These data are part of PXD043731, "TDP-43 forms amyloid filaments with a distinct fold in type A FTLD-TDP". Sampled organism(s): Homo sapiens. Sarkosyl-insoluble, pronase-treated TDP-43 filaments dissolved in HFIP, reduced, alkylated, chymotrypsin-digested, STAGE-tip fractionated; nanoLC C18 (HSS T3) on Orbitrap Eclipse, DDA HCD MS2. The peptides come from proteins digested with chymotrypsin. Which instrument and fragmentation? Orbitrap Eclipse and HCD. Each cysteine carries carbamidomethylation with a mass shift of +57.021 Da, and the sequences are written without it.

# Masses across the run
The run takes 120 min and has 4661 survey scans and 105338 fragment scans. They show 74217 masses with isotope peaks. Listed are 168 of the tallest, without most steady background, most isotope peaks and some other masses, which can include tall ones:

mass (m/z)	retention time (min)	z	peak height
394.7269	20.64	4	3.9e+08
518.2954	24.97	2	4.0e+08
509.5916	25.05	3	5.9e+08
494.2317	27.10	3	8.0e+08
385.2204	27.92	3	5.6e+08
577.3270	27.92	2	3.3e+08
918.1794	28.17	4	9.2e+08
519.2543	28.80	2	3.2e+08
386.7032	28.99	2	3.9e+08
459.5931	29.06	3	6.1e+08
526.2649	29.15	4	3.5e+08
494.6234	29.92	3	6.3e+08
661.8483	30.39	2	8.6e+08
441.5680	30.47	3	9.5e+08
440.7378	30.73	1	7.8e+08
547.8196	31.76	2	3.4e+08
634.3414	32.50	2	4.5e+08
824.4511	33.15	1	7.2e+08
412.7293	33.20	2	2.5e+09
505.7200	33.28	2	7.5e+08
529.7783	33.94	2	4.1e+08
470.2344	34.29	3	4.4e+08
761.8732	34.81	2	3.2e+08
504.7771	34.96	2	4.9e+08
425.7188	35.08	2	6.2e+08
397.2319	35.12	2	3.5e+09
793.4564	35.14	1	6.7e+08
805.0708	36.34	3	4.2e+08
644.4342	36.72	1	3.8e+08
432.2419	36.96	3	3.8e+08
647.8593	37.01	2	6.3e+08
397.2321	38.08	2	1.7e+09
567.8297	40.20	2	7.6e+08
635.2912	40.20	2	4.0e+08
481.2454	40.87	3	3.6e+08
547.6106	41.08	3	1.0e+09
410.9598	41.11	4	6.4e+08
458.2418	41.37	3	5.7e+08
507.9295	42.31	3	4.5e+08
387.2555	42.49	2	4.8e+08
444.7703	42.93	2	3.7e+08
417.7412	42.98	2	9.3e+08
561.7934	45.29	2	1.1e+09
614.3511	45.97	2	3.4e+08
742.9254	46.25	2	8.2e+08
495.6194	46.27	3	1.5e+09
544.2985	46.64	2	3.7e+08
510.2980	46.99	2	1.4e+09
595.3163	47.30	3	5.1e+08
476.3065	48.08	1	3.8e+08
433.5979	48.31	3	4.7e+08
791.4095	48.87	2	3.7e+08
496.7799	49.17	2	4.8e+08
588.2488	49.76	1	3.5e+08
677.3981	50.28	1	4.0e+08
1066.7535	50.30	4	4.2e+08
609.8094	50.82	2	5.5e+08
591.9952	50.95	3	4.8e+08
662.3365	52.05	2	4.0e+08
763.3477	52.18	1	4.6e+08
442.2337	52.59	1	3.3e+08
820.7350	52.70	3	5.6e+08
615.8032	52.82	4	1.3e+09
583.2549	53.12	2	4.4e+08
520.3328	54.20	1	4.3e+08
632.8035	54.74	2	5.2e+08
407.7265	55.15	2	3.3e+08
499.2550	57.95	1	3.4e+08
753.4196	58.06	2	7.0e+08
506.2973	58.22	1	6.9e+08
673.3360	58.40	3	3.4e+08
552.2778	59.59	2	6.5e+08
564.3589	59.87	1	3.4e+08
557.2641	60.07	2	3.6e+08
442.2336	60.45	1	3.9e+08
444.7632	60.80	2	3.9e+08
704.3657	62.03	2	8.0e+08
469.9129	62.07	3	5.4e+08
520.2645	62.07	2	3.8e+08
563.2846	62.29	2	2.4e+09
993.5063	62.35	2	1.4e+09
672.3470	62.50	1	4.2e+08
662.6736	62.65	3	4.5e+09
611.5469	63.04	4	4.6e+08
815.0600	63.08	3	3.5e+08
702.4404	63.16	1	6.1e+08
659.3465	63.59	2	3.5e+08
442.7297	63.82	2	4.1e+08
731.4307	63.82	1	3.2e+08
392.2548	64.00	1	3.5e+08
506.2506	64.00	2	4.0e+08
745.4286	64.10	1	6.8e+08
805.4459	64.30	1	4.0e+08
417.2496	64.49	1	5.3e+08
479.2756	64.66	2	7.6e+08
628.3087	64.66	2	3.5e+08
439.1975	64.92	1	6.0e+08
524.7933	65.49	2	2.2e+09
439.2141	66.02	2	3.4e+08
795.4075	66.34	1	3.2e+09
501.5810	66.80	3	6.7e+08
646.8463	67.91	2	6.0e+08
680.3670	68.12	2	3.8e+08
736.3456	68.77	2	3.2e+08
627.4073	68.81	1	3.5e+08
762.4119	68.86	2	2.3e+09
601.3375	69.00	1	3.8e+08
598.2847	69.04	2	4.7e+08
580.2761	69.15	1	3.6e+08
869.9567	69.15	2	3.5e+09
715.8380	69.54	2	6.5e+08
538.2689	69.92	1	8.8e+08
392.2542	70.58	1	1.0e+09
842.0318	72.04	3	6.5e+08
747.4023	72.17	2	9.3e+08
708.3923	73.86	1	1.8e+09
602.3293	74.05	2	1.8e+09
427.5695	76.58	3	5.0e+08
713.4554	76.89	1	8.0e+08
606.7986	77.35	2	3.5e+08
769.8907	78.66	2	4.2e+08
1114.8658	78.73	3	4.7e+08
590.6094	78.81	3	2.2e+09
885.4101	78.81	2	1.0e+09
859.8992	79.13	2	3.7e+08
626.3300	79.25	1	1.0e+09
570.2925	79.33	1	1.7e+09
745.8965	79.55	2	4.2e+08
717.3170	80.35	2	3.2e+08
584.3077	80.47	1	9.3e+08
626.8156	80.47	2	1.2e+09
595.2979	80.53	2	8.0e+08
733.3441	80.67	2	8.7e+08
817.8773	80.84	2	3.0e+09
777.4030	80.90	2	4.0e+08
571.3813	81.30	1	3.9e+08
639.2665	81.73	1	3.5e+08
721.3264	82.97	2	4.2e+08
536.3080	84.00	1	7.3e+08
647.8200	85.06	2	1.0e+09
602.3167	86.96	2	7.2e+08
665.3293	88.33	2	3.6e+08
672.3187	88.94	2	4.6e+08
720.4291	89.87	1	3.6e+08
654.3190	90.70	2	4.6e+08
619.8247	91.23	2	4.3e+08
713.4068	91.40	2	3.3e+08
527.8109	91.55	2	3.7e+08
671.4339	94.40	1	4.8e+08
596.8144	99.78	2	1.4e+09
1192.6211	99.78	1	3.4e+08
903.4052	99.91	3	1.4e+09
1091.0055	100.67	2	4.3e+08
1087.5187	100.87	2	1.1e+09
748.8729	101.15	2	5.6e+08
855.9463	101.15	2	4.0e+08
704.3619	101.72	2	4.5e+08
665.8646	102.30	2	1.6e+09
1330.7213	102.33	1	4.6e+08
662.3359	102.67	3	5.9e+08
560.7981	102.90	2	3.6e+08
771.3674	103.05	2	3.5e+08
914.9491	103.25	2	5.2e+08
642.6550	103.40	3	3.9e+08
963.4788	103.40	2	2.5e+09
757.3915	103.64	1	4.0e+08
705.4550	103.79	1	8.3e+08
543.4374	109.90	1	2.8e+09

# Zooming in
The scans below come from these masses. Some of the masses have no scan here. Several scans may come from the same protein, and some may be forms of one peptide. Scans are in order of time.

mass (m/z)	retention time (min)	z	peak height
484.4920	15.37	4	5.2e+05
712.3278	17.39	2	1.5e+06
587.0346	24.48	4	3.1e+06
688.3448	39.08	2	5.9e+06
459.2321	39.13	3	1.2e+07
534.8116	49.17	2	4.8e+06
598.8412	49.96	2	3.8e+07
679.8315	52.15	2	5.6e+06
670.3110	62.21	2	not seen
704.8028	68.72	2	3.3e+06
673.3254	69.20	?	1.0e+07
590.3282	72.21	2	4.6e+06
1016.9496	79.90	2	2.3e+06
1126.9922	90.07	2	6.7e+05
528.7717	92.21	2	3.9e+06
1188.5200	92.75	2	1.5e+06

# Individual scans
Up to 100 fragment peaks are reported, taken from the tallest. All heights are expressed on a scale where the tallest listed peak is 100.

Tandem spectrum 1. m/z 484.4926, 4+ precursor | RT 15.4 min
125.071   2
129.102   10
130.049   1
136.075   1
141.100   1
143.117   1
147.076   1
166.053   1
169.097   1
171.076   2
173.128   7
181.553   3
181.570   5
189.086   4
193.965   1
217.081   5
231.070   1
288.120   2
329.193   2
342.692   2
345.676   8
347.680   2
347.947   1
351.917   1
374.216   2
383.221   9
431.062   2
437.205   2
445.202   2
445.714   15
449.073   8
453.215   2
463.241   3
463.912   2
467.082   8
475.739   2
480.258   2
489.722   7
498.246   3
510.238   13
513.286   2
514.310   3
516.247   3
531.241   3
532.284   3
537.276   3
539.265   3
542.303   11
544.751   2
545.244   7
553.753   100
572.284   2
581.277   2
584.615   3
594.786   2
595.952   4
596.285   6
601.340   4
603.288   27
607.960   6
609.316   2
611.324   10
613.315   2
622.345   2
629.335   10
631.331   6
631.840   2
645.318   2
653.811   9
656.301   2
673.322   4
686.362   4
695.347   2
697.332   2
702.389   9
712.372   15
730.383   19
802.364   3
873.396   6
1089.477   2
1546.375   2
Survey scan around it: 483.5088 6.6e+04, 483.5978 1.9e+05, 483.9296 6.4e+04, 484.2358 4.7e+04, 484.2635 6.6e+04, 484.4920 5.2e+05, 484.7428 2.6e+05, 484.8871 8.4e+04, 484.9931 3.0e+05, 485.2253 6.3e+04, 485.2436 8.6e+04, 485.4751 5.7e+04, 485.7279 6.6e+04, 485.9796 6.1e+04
Peak annotations: 147.08 = y1+, 374.22 = y3+, 345.68 = y5++, 445.71 = y7++, 510.24 = y8++, 553.75 = y9++, 603.29 = y10++, 653.81 = y11++, 697.33 = y12++, 607.96 = y17+++, 542.30 = b6+, 629.34 = b7+, 730.38 = b8+, 130.05 = y1-NH3+, 513.29 = y4-NH3+, 673.32 = y5-NH3+, 802.36 = y6-NH3+, 873.40 = y7-NH3+, 437.21 = y7-NH3++, 1089.48 = y9-NH3+, 544.75 = y9-H2O++, 545.24 = y9-NH3++, 611.32 = b7-H2O+, 712.37 = b8-H2O+, 514.31 = a6+, 601.34 = a7+, 702.39 = a8+, 171.08 = internal ST-H2O, 189.09 = internal ST, 217.08 = internal SE, 288.12 = internal SEA
Best hit: LARGSGSTVSEAECRRAQ (high)
Protein: PHD finger protein 24 (PHF24, Q9UPV7)

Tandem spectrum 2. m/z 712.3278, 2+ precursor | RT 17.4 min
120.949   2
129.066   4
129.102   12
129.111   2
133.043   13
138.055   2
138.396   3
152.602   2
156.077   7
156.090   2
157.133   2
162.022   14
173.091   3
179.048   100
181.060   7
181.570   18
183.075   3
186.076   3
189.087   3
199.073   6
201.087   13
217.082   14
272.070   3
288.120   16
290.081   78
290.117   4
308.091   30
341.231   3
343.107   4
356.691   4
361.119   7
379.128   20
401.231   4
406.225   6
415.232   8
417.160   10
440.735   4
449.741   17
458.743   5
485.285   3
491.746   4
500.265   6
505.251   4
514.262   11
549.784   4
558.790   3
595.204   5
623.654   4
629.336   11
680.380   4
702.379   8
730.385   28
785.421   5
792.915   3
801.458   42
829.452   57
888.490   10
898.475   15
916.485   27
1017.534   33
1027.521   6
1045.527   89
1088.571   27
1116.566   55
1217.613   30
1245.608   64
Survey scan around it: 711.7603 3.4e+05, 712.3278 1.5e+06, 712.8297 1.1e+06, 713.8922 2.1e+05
Peak annotations: 179.05 = y1+, 308.09 = y2+, 379.13 = y3+, 595.20 = y5+, 341.23 = b3+, 485.29 = b5+, 629.34 = b7+, 730.39 = b8+, 829.45 = b9+, 415.23 = b9++, 916.49 = b10+, 458.74 = b10++, 1045.53 = b11+, 1116.57 = b12+, 558.79 = b12++, 1245.61 = b13+, 290.08 = y2-H2O+, 361.12 = y3-H2O+, 356.69 = b8-H2O++, 406.23 = b9-H2O++, 898.48 = b10-H2O+, 449.74 = b10-H2O++, 1027.52 = b11-H2O+, 514.26 = b11-H2O++, 549.78 = b12-H2O++, 157.13 = a2+, 801.46 = a9+, 888.49 = a10+, 1017.53 = a11+, 1088.57 = a12+, 1217.61 = a13+, 173.09 = internal EA-CO, 183.08 = internal EA-H2O, 189.09 = internal ST, 199.07 = internal SE-H2O, 201.09 = internal EA, 217.08 = internal SE, 288.12 = internal SEA, 417.16 = internal SEAE, 133.04 = immonium C(cam)
Best hit: LARGSGSTVSEAEC (high)
Protein: PHD finger protein 24 (PHF24, Q9UPV7)

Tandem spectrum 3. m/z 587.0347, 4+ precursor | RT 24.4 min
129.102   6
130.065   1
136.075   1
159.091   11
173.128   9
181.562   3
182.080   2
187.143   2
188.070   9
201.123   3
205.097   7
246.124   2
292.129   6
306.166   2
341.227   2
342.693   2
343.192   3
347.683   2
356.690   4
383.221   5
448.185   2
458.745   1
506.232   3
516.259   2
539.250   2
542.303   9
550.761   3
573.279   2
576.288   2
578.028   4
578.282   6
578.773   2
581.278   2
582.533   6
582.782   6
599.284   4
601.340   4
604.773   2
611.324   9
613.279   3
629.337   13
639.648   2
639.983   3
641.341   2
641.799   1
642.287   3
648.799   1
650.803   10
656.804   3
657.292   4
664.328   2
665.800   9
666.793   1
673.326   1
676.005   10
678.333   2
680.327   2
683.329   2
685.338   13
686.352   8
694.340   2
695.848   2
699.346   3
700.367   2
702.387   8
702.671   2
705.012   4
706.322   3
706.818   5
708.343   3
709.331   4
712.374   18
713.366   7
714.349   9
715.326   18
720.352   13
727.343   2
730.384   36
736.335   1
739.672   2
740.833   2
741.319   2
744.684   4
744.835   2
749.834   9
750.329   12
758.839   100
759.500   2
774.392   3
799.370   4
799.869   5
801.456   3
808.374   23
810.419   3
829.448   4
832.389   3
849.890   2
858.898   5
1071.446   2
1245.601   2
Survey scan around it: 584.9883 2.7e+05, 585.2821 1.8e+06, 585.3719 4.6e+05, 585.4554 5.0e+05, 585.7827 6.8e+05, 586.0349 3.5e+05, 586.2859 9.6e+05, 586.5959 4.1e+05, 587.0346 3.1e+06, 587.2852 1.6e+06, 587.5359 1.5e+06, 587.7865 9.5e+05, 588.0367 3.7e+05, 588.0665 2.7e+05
Relative to scan 1, the neutral mass is about 410.17 Da heavier. The peaks in common include scan 1's b6+, b7+ and b8+. Moved by the same mass, divided by the ion's charge: scan 1's y5++ to 550.76 (y8++ here), y7++ to 650.80 (y10++ here), y8++ to 715.33 (y11++ here), y9++ to 758.84 (y12++ here), y10++ to 808.37 (y13++ here).
Peak annotations: 205.10 = y1+, 292.13 = y2+, 550.76 = y8++, 650.80 = y10++, 715.33 = y11++, 758.84 = y12++, 506.23 = y12+++, 808.37 = y13++, 539.25 = y13+++, 858.90 = y14++, 744.68 = y20+++, 341.23 = b3+, 542.30 = b6+, 629.34 = b7+, 730.38 = b8+, 829.45 = b9+, 458.75 = b10++, 1245.60 = b13+, 573.28 = b16+++, 639.65 = b18+++, 685.34 = b19+++, 714.35 = b20+++, 641.80 = y10-H2O++, 642.29 = y10-NH3++, 706.32 = y11-H2O++, 706.82 = y11-NH3++, 749.83 = y12-H2O++, 750.33 = y12-NH3++, 799.37 = y13-H2O++, 799.87 = y13-NH3++, 849.89 = y14-H2O++, 611.32 = b7-H2O+, 306.17 = b7-H2O++, 712.37 = b8-H2O+, 713.37 = b8-NH3+, 356.69 = b8-H2O++, 601.34 = a7+, 702.39 = a8+, 801.46 = a9+, 582.53 = precursor-H2O++++, 582.78 = precursor-NH3++++, 173.13 = internal TV-CO, 201.12 = internal TV, 159.09 = immonium W, 639.98 = b18+++ M+1
Best hit: LARGSGSTVSEAECRRAQHSW (high)
Protein: PHD finger protein 24 (PHF24, Q9UPV7)

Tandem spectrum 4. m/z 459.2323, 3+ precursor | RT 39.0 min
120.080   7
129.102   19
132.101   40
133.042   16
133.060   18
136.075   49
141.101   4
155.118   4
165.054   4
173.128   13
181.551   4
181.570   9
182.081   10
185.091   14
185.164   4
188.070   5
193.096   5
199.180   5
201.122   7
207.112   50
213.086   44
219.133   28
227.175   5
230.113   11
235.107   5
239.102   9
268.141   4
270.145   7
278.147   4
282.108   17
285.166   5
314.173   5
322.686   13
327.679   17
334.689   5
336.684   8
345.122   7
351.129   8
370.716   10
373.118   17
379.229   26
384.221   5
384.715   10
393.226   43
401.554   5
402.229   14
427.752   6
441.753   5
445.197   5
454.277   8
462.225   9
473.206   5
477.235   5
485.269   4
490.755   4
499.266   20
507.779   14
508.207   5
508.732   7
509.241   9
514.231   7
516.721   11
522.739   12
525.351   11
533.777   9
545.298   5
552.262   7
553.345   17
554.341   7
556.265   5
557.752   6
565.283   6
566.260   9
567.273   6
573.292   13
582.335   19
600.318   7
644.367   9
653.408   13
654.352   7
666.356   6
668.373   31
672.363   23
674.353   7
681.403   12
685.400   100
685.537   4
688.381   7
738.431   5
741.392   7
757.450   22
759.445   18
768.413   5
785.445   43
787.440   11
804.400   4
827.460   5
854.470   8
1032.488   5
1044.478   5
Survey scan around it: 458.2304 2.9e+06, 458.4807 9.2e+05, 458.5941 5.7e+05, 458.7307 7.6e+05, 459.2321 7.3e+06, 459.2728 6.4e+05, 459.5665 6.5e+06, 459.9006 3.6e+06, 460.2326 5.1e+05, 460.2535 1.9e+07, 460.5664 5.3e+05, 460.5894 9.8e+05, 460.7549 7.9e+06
Peak annotations: 132.10 = y1+, 219.13 = y2+, 285.17 = b2+, 445.20 = b3+, 573.29 = b4+, 672.36 = b5+, 336.68 = b5++, 785.45 = b6+, 393.23 = b6++, 441.75 = b7++, 499.27 = b8++, 201.12 = y2-H2O+, 268.14 = b2-NH3+, 556.27 = b4-NH3+, 278.15 = b4-H2O++, 654.35 = b5-H2O+, 327.68 = b5-H2O++, 768.41 = b6-NH3+, 384.22 = b6-H2O++, 384.72 = b6-NH3++, 490.76 = b8-NH3++, 545.30 = a4+, 644.37 = a5+, 757.45 = a6+, 373.12 = internal PDC, 133.04 = immonium C(cam)
Best hit: QRCKVIPDCSL (high)
Protein: PHD finger protein 24 (PHF24, Q9UPV7)

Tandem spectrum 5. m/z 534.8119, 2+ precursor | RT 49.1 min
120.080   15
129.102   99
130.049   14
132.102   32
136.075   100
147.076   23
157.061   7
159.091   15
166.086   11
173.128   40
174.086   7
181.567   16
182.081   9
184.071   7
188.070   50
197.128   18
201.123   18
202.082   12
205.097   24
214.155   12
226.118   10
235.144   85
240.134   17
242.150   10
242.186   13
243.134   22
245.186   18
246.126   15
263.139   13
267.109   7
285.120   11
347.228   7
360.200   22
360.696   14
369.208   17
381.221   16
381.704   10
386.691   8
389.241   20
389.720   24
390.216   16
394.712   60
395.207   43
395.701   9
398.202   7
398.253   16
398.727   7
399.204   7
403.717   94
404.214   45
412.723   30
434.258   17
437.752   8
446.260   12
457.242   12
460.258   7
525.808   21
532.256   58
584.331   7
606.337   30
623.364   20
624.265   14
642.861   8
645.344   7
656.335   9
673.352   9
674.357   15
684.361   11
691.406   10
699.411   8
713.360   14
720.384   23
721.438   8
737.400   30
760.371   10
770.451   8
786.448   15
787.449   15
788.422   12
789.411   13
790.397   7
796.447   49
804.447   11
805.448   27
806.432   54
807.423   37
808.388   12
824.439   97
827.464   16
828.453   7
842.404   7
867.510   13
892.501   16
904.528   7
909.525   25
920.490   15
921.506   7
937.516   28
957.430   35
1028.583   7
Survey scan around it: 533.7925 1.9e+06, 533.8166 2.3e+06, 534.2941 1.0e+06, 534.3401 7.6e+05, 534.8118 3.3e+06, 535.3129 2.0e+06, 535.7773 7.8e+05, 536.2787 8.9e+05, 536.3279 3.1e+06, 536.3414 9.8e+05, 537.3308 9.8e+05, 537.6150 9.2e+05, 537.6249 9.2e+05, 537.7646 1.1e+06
Peak annotations: 132.10 = y1+, 245.19 = y2+, 446.26 = y4+, 827.46 = y7+, 242.15 = b2+, 398.25 = b3+, 623.36 = b5+, 737.40 = b6+, 369.21 = b6++, 824.44 = b7+, 412.72 = b7++, 937.52 = b8+, 381.22 = b3-NH3+, 606.34 = b5-NH3+, 720.38 = b6-NH3+, 360.20 = b6-H2O++, 360.70 = b6-NH3++, 806.43 = b7-H2O+, 807.42 = b7-NH3+, 403.72 = b7-H2O++, 404.21 = b7-NH3++, 920.49 = b8-NH3+, 460.26 = b8-H2O++, 214.16 = a2+, 796.45 = a7+, 909.53 = a8+, 525.81 = precursor-H2O++
Best hit: QLRPQNSLL (high)
Protein: PHD finger protein 24 (PHF24, Q9UPV7)

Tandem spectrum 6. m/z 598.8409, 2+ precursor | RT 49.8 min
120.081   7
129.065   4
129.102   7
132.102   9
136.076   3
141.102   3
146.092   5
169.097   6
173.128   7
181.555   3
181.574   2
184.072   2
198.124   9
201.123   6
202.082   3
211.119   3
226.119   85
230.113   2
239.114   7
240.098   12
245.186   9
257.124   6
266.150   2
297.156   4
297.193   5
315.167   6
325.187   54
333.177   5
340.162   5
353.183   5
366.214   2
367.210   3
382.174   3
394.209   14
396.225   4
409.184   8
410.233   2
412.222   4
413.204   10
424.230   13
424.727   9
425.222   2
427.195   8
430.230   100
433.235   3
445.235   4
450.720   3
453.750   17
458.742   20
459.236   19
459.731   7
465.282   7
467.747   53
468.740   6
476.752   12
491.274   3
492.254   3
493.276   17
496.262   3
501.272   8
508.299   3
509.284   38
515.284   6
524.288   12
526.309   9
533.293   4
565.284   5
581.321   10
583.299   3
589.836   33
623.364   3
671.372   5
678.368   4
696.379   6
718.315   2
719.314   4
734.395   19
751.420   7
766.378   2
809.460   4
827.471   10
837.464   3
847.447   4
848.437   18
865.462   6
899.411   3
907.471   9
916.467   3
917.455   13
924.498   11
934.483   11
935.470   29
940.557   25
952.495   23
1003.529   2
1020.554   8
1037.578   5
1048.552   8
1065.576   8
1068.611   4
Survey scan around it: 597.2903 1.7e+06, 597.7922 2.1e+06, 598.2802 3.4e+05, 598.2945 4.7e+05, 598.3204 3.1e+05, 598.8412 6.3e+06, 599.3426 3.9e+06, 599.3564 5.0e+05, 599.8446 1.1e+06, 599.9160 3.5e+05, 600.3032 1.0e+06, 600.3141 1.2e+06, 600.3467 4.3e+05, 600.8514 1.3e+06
Relative to scan 5, the neutral mass is about 128.06 Da heavier. Recurring here: scan 5's y1+, y2+ and y7+. Shifted by that mass, divided by the ion's charge: that scan's b3+ to 526.31 (b4+ here), b5+ to 751.42 (b6+ here), b6+ to 865.46 (b7+ here), b6++ to 433.24 (b7++ here), b7+ to 952.50 (b8+ here).
Peak annotations: 132.10 = y1+, 245.19 = y2+, 671.37 = y6+, 827.47 = y7+, 940.56 = y8+, 1068.61 = y9+, 257.12 = b2+, 526.31 = b4+, 623.36 = b5+, 751.42 = b6+, 865.46 = b7+, 433.24 = b7++, 952.50 = b8+, 476.75 = b8++, 1065.58 = b9+, 533.29 = b9++, 809.46 = y7-H2O+, 239.11 = b2-H2O+, 240.10 = b2-NH3+, 353.18 = b3-NH3+, 508.30 = b4-H2O+, 509.28 = b4-NH3+, 734.40 = b6-NH3+, 367.21 = b6-H2O++, 847.45 = b7-H2O+, 848.44 = b7-NH3+, 424.23 = b7-H2O++, 934.48 = b8-H2O+, 935.47 = b8-NH3+, 467.75 = b8-H2O++, 1048.55 = b9-NH3+, 524.29 = b9-H2O++, 837.46 = a7+, 924.50 = a8+, 1037.58 = a9+, 589.84 = precursor-H2O++, 173.13 = internal SL-CO, 184.07 = internal NS-H2O, 198.12 = internal PQ-CO, 201.12 = internal SL, 202.08 = internal NS, 226.12 = internal PQ, 297.16 = internal NSL-H2O, 315.17 = internal NSL, 340.16 = internal PQN, 427.20 = internal PQNS, 496.26 = internal RPQN
Best hit: QQLRPQNSLL (high)
Protein: PHD finger protein 24 (PHF24, Q9UPV7)

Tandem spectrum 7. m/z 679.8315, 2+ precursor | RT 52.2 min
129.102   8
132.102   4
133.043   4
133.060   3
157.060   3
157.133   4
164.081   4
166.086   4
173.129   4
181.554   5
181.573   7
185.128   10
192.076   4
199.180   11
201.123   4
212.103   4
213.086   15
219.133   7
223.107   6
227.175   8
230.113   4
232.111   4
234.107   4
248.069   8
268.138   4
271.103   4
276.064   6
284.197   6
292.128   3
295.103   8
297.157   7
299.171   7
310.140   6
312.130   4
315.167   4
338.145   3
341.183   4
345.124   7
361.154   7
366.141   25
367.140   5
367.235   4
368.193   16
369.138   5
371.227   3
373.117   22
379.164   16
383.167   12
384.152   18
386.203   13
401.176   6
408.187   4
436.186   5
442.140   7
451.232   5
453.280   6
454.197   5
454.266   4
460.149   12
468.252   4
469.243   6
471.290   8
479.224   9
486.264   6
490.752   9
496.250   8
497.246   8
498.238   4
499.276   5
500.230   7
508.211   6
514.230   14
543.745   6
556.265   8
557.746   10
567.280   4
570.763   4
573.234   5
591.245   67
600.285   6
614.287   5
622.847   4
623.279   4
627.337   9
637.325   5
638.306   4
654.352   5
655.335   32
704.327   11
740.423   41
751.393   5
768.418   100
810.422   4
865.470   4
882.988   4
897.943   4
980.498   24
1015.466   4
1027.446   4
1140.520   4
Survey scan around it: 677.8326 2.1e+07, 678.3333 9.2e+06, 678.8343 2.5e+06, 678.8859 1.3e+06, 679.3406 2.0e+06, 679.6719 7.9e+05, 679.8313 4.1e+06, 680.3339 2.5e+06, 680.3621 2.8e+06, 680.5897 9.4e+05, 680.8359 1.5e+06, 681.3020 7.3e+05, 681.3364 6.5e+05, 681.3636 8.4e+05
Against scan 4, the neutral mass is about 17.03 Da lighter. Shared peaks include that scan's y1+ and y2+. Moved by the same mass, divided by the ion's charge: that scan's b2+ to 268.14, b4+ to 556.27, b5+ to 655.34, b6+ to 768.42, b8++ to 490.75.
Peak annotations: 132.10 = y1+, 219.13 = y2+, 379.16 = y3+, 591.25 = y5+, 704.33 = y6+, 268.14 = b2+, 556.27 = b4+, 655.34 = b5+, 768.42 = b6+, 865.47 = b7+, 980.50 = b8+, 490.75 = b8++, 1140.52 = b9+, 570.76 = b9++, 614.29 = b10++, 201.12 = y2-H2O+, 361.15 = y3-H2O+, 573.23 = y5-H2O+, 637.33 = b5-H2O+, 638.31 = b5-NH3+, 751.39 = b6-NH3+, 627.34 = a5+, 740.42 = a6+, 373.12 = internal PDC, 460.15 = internal PDCS, 133.04 = immonium C(cam)
Best hit: [Gln->pyro-Glu]-QRCKVIPDCSL (high)
Protein: PHD finger protein 24 (PHF24, Q9UPV7)

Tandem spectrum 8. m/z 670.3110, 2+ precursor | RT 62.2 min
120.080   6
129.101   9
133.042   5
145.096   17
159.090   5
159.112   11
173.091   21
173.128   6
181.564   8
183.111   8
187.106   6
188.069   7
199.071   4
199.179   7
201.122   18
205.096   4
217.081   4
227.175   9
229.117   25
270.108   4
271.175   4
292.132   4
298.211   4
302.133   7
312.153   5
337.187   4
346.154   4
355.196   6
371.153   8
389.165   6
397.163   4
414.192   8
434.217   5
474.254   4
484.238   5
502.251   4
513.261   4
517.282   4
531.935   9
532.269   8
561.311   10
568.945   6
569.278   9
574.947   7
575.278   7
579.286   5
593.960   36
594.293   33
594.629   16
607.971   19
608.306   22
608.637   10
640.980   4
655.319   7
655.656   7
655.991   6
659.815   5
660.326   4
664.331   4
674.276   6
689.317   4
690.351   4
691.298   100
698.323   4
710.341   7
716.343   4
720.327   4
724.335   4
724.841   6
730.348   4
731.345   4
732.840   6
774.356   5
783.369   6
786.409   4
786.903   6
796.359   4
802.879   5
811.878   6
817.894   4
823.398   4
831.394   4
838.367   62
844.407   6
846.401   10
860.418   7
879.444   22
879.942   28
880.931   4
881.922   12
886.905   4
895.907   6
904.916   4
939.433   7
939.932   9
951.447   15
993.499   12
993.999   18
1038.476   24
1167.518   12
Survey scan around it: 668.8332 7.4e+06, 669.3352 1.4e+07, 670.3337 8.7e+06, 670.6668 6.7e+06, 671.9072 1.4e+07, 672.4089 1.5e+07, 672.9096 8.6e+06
Peak annotations: 434.22 = y3+, 691.30 = y5+, 346.15 = y5++, 838.37 = y6+, 951.45 = y7+, 1038.48 = y8+, 1167.52 = y9+, 173.09 = b2+, 302.13 = b3+, 389.17 = b4+, 502.25 = b5+, 674.28 = y5-NH3+, 371.15 = b4-H2O+, 484.24 = b5-H2O+, 145.10 = a2+, 474.25 = a5+, 414.19 = internal PCR, 513.26 = internal PCRV, 120.08 = immonium F, 133.04 = immonium C(cam)
Best hit: TAESLFPCRVC (high)
Protein: PHD finger protein 24 (PHF24, Q9UPV7)

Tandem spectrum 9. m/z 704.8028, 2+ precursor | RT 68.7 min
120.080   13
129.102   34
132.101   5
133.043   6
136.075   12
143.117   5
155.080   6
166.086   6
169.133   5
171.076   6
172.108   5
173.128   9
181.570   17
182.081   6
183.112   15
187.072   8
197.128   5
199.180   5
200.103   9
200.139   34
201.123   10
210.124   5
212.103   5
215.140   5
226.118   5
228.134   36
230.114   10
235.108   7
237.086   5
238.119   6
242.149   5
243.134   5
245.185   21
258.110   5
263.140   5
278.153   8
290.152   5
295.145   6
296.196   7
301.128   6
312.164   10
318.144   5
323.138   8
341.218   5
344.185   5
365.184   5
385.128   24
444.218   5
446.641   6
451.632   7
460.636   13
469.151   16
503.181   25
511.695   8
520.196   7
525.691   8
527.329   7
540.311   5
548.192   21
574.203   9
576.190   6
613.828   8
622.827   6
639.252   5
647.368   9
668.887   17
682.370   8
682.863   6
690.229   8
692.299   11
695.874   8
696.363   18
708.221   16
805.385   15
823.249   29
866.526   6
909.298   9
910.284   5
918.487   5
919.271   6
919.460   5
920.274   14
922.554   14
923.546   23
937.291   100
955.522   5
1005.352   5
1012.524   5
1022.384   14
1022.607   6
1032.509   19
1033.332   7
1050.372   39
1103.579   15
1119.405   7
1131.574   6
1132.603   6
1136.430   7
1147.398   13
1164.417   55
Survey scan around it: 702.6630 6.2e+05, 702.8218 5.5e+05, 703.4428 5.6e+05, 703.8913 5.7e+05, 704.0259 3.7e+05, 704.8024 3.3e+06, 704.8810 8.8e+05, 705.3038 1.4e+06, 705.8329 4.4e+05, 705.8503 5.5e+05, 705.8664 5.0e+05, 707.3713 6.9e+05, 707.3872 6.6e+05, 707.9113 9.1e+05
Peak annotations: 132.10 = y1+, 245.19 = y2+, 385.13 = b3+, 548.19 = b4+, 708.22 = b5+, 823.25 = b6+, 937.29 = b7+, 469.15 = b7++, 1050.37 = b8+, 525.69 = b8++, 1164.42 = b9+, 639.25 = b10++, 341.22 = y3-H2O+, 460.64 = b7-NH3++, 1147.40 = b9-NH3+, 574.20 = b9-NH3++, 520.20 = a4+, 909.30 = a7+, 1022.38 = a8+, 1136.43 = a9+, 576.19 = internal HYCD, 133.04 = immonium C(cam), 136.08 = immonium Y
Best hit: SCHYCDNINLL (high)
Protein: PHD finger protein 24 (PHF24, Q9UPV7)

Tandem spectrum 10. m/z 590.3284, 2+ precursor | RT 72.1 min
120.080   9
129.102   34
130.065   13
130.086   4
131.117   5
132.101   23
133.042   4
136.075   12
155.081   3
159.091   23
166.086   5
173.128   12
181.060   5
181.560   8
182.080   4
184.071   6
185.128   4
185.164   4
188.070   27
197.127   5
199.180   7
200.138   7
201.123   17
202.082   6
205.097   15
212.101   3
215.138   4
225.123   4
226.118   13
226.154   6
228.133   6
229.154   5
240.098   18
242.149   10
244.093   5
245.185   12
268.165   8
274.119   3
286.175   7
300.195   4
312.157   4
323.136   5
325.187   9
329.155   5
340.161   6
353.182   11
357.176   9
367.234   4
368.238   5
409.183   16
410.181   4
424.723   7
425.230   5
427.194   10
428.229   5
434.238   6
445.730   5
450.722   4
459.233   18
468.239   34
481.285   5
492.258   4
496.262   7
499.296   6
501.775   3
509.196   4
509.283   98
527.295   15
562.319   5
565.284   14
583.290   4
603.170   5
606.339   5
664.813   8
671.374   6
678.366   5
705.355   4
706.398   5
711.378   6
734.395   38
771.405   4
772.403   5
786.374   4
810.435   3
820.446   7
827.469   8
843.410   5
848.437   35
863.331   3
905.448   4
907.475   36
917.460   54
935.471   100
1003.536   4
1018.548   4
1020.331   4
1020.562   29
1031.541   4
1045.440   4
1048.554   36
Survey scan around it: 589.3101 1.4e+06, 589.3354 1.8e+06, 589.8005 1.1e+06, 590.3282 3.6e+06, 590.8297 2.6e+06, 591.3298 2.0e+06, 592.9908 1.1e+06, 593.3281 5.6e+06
Relative to scan 6, the neutral mass is about 17.03 Da lighter. The peaks in common include that scan's y1+, y2+, y6+ and y7+. Shifted by that mass: scan 6's b2+ to 240.10, b4+ to 509.28, b5+ to 606.34, b6+ to 734.40, b7+ to 848.44.
Peak annotations: 132.10 = y1+, 245.19 = y2+, 671.37 = y6+, 827.47 = y7+, 240.10 = b2+, 353.18 = b3+, 509.28 = b4+, 606.34 = b5+, 734.40 = b6+, 848.44 = b7+, 424.72 = b7++, 935.47 = b8+, 468.24 = b8++, 1048.55 = b9+, 492.26 = b4-NH3+, 917.46 = b8-H2O+, 459.23 = b8-H2O++, 212.10 = a2+, 325.19 = a3+, 481.29 = a4+, 706.40 = a6+, 820.45 = a7+, 907.48 = a8+, 1020.56 = a9+, 173.13 = internal SL-CO, 184.07 = internal NS-H2O, 201.12 = internal SL, 202.08 = internal NS, 226.12 = internal PQ, 242.15 = internal QL, 340.16 = internal PQN, 427.19 = internal PQNS, 496.26 = internal RPQN
Best hit: [Gln->pyro-Glu]-QQLRPQNSLL (high)
Protein: PHD finger protein 24 (PHF24, Q9UPV7)

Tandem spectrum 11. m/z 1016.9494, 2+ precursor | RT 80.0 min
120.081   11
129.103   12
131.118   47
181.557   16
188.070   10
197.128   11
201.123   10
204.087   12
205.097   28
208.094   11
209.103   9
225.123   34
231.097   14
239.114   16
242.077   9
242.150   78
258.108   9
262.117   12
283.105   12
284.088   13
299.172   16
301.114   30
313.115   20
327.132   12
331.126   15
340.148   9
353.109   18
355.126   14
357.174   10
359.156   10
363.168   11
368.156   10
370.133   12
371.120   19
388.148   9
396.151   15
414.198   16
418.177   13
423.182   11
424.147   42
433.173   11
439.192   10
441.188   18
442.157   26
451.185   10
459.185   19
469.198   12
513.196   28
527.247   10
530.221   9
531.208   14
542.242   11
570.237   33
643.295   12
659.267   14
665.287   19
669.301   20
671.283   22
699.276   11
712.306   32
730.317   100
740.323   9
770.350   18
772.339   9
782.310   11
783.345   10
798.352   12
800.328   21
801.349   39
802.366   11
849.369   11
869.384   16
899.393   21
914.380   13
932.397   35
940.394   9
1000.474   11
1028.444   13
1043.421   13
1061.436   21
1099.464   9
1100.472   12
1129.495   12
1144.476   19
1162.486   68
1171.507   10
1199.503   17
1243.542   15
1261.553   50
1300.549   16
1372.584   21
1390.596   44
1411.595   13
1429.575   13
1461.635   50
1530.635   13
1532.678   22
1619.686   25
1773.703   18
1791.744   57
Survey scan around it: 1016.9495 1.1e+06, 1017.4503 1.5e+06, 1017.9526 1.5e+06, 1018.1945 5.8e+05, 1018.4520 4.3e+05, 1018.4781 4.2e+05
Peak annotations: 205.10 = y1+, 262.12 = y2+, 363.17 = y3+, 730.32 = y6+, 801.35 = y7+, 932.40 = y8+, 1061.44 = y9+, 1162.49 = y10+, 1261.55 = y11+, 1390.60 = y12+, 1461.64 = y13+, 1532.68 = y14+, 1619.69 = y15+, 1791.74 = y17+, 242.15 = b2+, 299.17 = b3+, 414.20 = b4+, 643.30 = b7+, 772.34 = b8+, 712.31 = y6-H2O+, 783.35 = y7-H2O+, 914.38 = y8-H2O+, 1043.42 = y9-H2O+, 1144.48 = y10-H2O+, 1243.54 = y11-H2O+, 1372.58 = y12-H2O+, 225.12 = b2-NH3+, 201.12 = internal VT, 209.10 = internal AH, 231.10 = internal TE, 239.11 = internal HT, 301.11 = internal QGD, 331.13 = internal GDSA, 359.16 = internal SAAE, 368.16 = internal HTE, 388.15 = internal QGDS, 433.17 = internal TEMA, 439.19 = internal AHTE
Best hit: IQGDSAAEVTEMAHTETGW (high)
Protein: PHD finger protein 24 (PHF24, Q9UPV7)

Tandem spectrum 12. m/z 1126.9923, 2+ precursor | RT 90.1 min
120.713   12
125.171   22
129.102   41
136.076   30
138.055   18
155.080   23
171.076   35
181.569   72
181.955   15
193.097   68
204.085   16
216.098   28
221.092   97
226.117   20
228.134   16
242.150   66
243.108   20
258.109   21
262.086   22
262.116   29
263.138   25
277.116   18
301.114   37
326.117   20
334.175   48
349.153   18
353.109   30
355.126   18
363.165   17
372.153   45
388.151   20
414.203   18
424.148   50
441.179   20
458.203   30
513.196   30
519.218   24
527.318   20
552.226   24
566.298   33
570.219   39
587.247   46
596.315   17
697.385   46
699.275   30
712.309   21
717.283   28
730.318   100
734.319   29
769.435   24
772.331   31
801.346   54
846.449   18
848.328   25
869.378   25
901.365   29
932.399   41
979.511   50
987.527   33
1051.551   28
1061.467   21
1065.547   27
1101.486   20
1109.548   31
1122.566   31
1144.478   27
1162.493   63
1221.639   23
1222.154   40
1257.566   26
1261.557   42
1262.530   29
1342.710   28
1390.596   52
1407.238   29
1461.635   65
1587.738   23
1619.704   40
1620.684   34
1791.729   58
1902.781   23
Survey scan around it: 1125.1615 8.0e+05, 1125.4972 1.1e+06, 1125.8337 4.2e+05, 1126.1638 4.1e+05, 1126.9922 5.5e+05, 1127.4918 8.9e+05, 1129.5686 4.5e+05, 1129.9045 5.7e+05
Compared with scan 11, the neutral mass is about 220.09 Da heavier. Shared peaks include that scan's y7+, y8+, y10+, y11+, y12+, y13+, y15+ and y17+.
Peak annotations: 262.12 = y2+, 363.17 = y3+, 730.32 = y6+, 801.35 = y7+, 932.40 = y8+, 1162.49 = y10+, 1261.56 = y11+, 1390.60 = y12+, 1461.64 = y13+, 1619.70 = y15+, 1791.73 = y17+, 221.09 = b2+, 334.18 = b3+, 712.31 = y6-H2O+, 1144.48 = y10-H2O+, 1902.78 = y18-NH3+, 193.10 = a2+, 301.11 = internal QGD, 136.08 = immonium Y
Best hit: GYIQGDSAAEVTEMAHTETGW (high)
Protein: PHD finger protein 24 (PHF24, Q9UPV7)

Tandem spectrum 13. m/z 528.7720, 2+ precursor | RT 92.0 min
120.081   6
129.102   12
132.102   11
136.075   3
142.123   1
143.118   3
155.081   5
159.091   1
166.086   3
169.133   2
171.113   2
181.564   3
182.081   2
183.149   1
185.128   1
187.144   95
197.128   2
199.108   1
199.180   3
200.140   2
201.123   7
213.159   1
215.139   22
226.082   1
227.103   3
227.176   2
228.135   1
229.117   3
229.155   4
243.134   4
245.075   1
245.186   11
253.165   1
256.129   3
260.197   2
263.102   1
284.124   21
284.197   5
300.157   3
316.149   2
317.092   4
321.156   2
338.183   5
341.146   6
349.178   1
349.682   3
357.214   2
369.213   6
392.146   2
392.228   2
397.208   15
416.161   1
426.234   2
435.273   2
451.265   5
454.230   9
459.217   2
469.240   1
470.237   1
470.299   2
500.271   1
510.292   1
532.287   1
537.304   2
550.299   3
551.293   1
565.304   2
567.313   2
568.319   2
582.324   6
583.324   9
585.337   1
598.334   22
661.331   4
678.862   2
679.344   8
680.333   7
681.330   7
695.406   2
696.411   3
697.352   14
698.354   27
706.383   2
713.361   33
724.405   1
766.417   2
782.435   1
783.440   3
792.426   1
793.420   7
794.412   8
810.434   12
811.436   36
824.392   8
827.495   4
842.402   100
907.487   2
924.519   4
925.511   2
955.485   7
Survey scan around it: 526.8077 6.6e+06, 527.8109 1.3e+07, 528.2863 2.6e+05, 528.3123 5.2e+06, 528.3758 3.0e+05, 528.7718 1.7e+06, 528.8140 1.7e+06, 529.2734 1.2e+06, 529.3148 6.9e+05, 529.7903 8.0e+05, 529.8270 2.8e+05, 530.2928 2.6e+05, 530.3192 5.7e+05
Peak annotations: 182.08 = y1+, 338.18 = y2+, 451.27 = y3+, 598.33 = y4+, 713.36 = y5+, 842.40 = y6+, 955.49 = y7+, 215.14 = b2+, 321.16 = y2-NH3+, 824.39 = y6-H2O+, 469.24 = y7-H2O++, 197.13 = b2-H2O+, 187.14 = a2+, 243.13 = internal LE, 245.08 = internal ED, 263.10 = internal DF, 392.15 = internal EDF, 532.29 = internal DFLR, 120.08 = immonium F, 136.08 = immonium Y
Best hit: TLEDFLRY (high)
Protein: PHD finger protein 24 (PHF24, Q9UPV7)

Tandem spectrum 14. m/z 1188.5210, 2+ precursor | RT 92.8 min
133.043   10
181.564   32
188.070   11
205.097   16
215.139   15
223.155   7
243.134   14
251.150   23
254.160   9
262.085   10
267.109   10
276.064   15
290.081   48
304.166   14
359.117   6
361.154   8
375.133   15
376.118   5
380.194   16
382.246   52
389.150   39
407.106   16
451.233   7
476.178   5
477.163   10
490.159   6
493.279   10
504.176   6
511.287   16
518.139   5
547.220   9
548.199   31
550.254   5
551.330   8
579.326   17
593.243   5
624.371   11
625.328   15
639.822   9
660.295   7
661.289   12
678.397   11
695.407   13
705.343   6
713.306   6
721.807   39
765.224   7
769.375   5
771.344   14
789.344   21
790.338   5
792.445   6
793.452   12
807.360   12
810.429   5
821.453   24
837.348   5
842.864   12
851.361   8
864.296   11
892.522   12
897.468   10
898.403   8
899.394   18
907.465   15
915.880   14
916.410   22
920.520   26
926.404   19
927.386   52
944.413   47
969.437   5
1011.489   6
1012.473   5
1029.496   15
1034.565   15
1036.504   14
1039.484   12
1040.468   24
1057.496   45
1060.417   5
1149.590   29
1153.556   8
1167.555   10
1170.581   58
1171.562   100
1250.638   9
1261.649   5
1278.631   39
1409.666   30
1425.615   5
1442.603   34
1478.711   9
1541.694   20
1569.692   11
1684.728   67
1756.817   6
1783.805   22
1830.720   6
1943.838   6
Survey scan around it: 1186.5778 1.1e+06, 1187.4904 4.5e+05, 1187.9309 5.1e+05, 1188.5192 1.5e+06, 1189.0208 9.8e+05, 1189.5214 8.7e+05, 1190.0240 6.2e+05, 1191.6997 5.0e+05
Peak annotations: 205.10 = y1+, 304.17 = y2+, 593.24 = y4+, 243.13 = b2+, 625.33 = b5+, 821.45 = b7+, 920.52 = b8+, 1034.57 = b9+, 1149.59 = b10+, 1278.63 = b11+, 639.82 = b11++, 1409.67 = b12+, 705.34 = b12++, 1569.69 = b13+, 1684.73 = b14+, 842.86 = b14++, 1783.81 = b15+, 1943.84 = b16+, 215.14 = a2+, 793.45 = a7+, 892.52 = a8+, 1250.64 = a11+, 359.12 = internal NDE, 375.13 = internal CDV, 376.12 = internal DEM, 389.15 = internal VCE, 407.11 = internal MCD, 490.16 = internal NDEM, 504.18 = internal DVCE, 579.33 = internal PREPV, 678.40 = internal PREPVV, 133.04 = immonium C(cam)
Best hit: LEPREPVVNDEMCDVCEVW (high)
Protein: PHD finger protein 24 (PHF24, Q9UPV7)

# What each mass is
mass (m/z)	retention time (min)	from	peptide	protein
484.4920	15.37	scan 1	LARGSGSTVSEAECRRAQ	PHF24
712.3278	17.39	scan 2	LARGSGSTVSEAEC	PHF24
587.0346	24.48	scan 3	LARGSGSTVSEAECRRAQHSW	PHF24
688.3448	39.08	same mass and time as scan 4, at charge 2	QRCKVIPDCSL	PHF24
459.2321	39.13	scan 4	QRCKVIPDCSL	PHF24
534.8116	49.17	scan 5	QLRPQNSLL	PHF24
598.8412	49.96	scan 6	QQLRPQNSLL	PHF24
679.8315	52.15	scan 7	[Gln->pyro-Glu]-QRCKVIPDCSL	PHF24
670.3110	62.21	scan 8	TAESLFPCRVC	PHF24
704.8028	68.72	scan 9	SCHYCDNINLL	PHF24
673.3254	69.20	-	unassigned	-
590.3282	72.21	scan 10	[Gln->pyro-Glu]-QQLRPQNSLL	PHF24
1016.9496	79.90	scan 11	IQGDSAAEVTEMAHTETGW	PHF24
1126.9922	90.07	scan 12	GYIQGDSAAEVTEMAHTETGW	PHF24
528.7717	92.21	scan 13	TLEDFLRY	PHF24
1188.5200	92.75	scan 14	LEPREPVVNDEMCDVCEVW	PHF24

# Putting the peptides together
- Scans 1, 2, 3, 4, 5, 6, 7, 8, 9, 10, 11, 12, 13 and 14: 12 peptides of PHD finger protein 24 (PHF24, Q9UPV7). These scans cover residues 121-150, 163-194, 208-226, 278-287 and 303-323 of its 400 residues.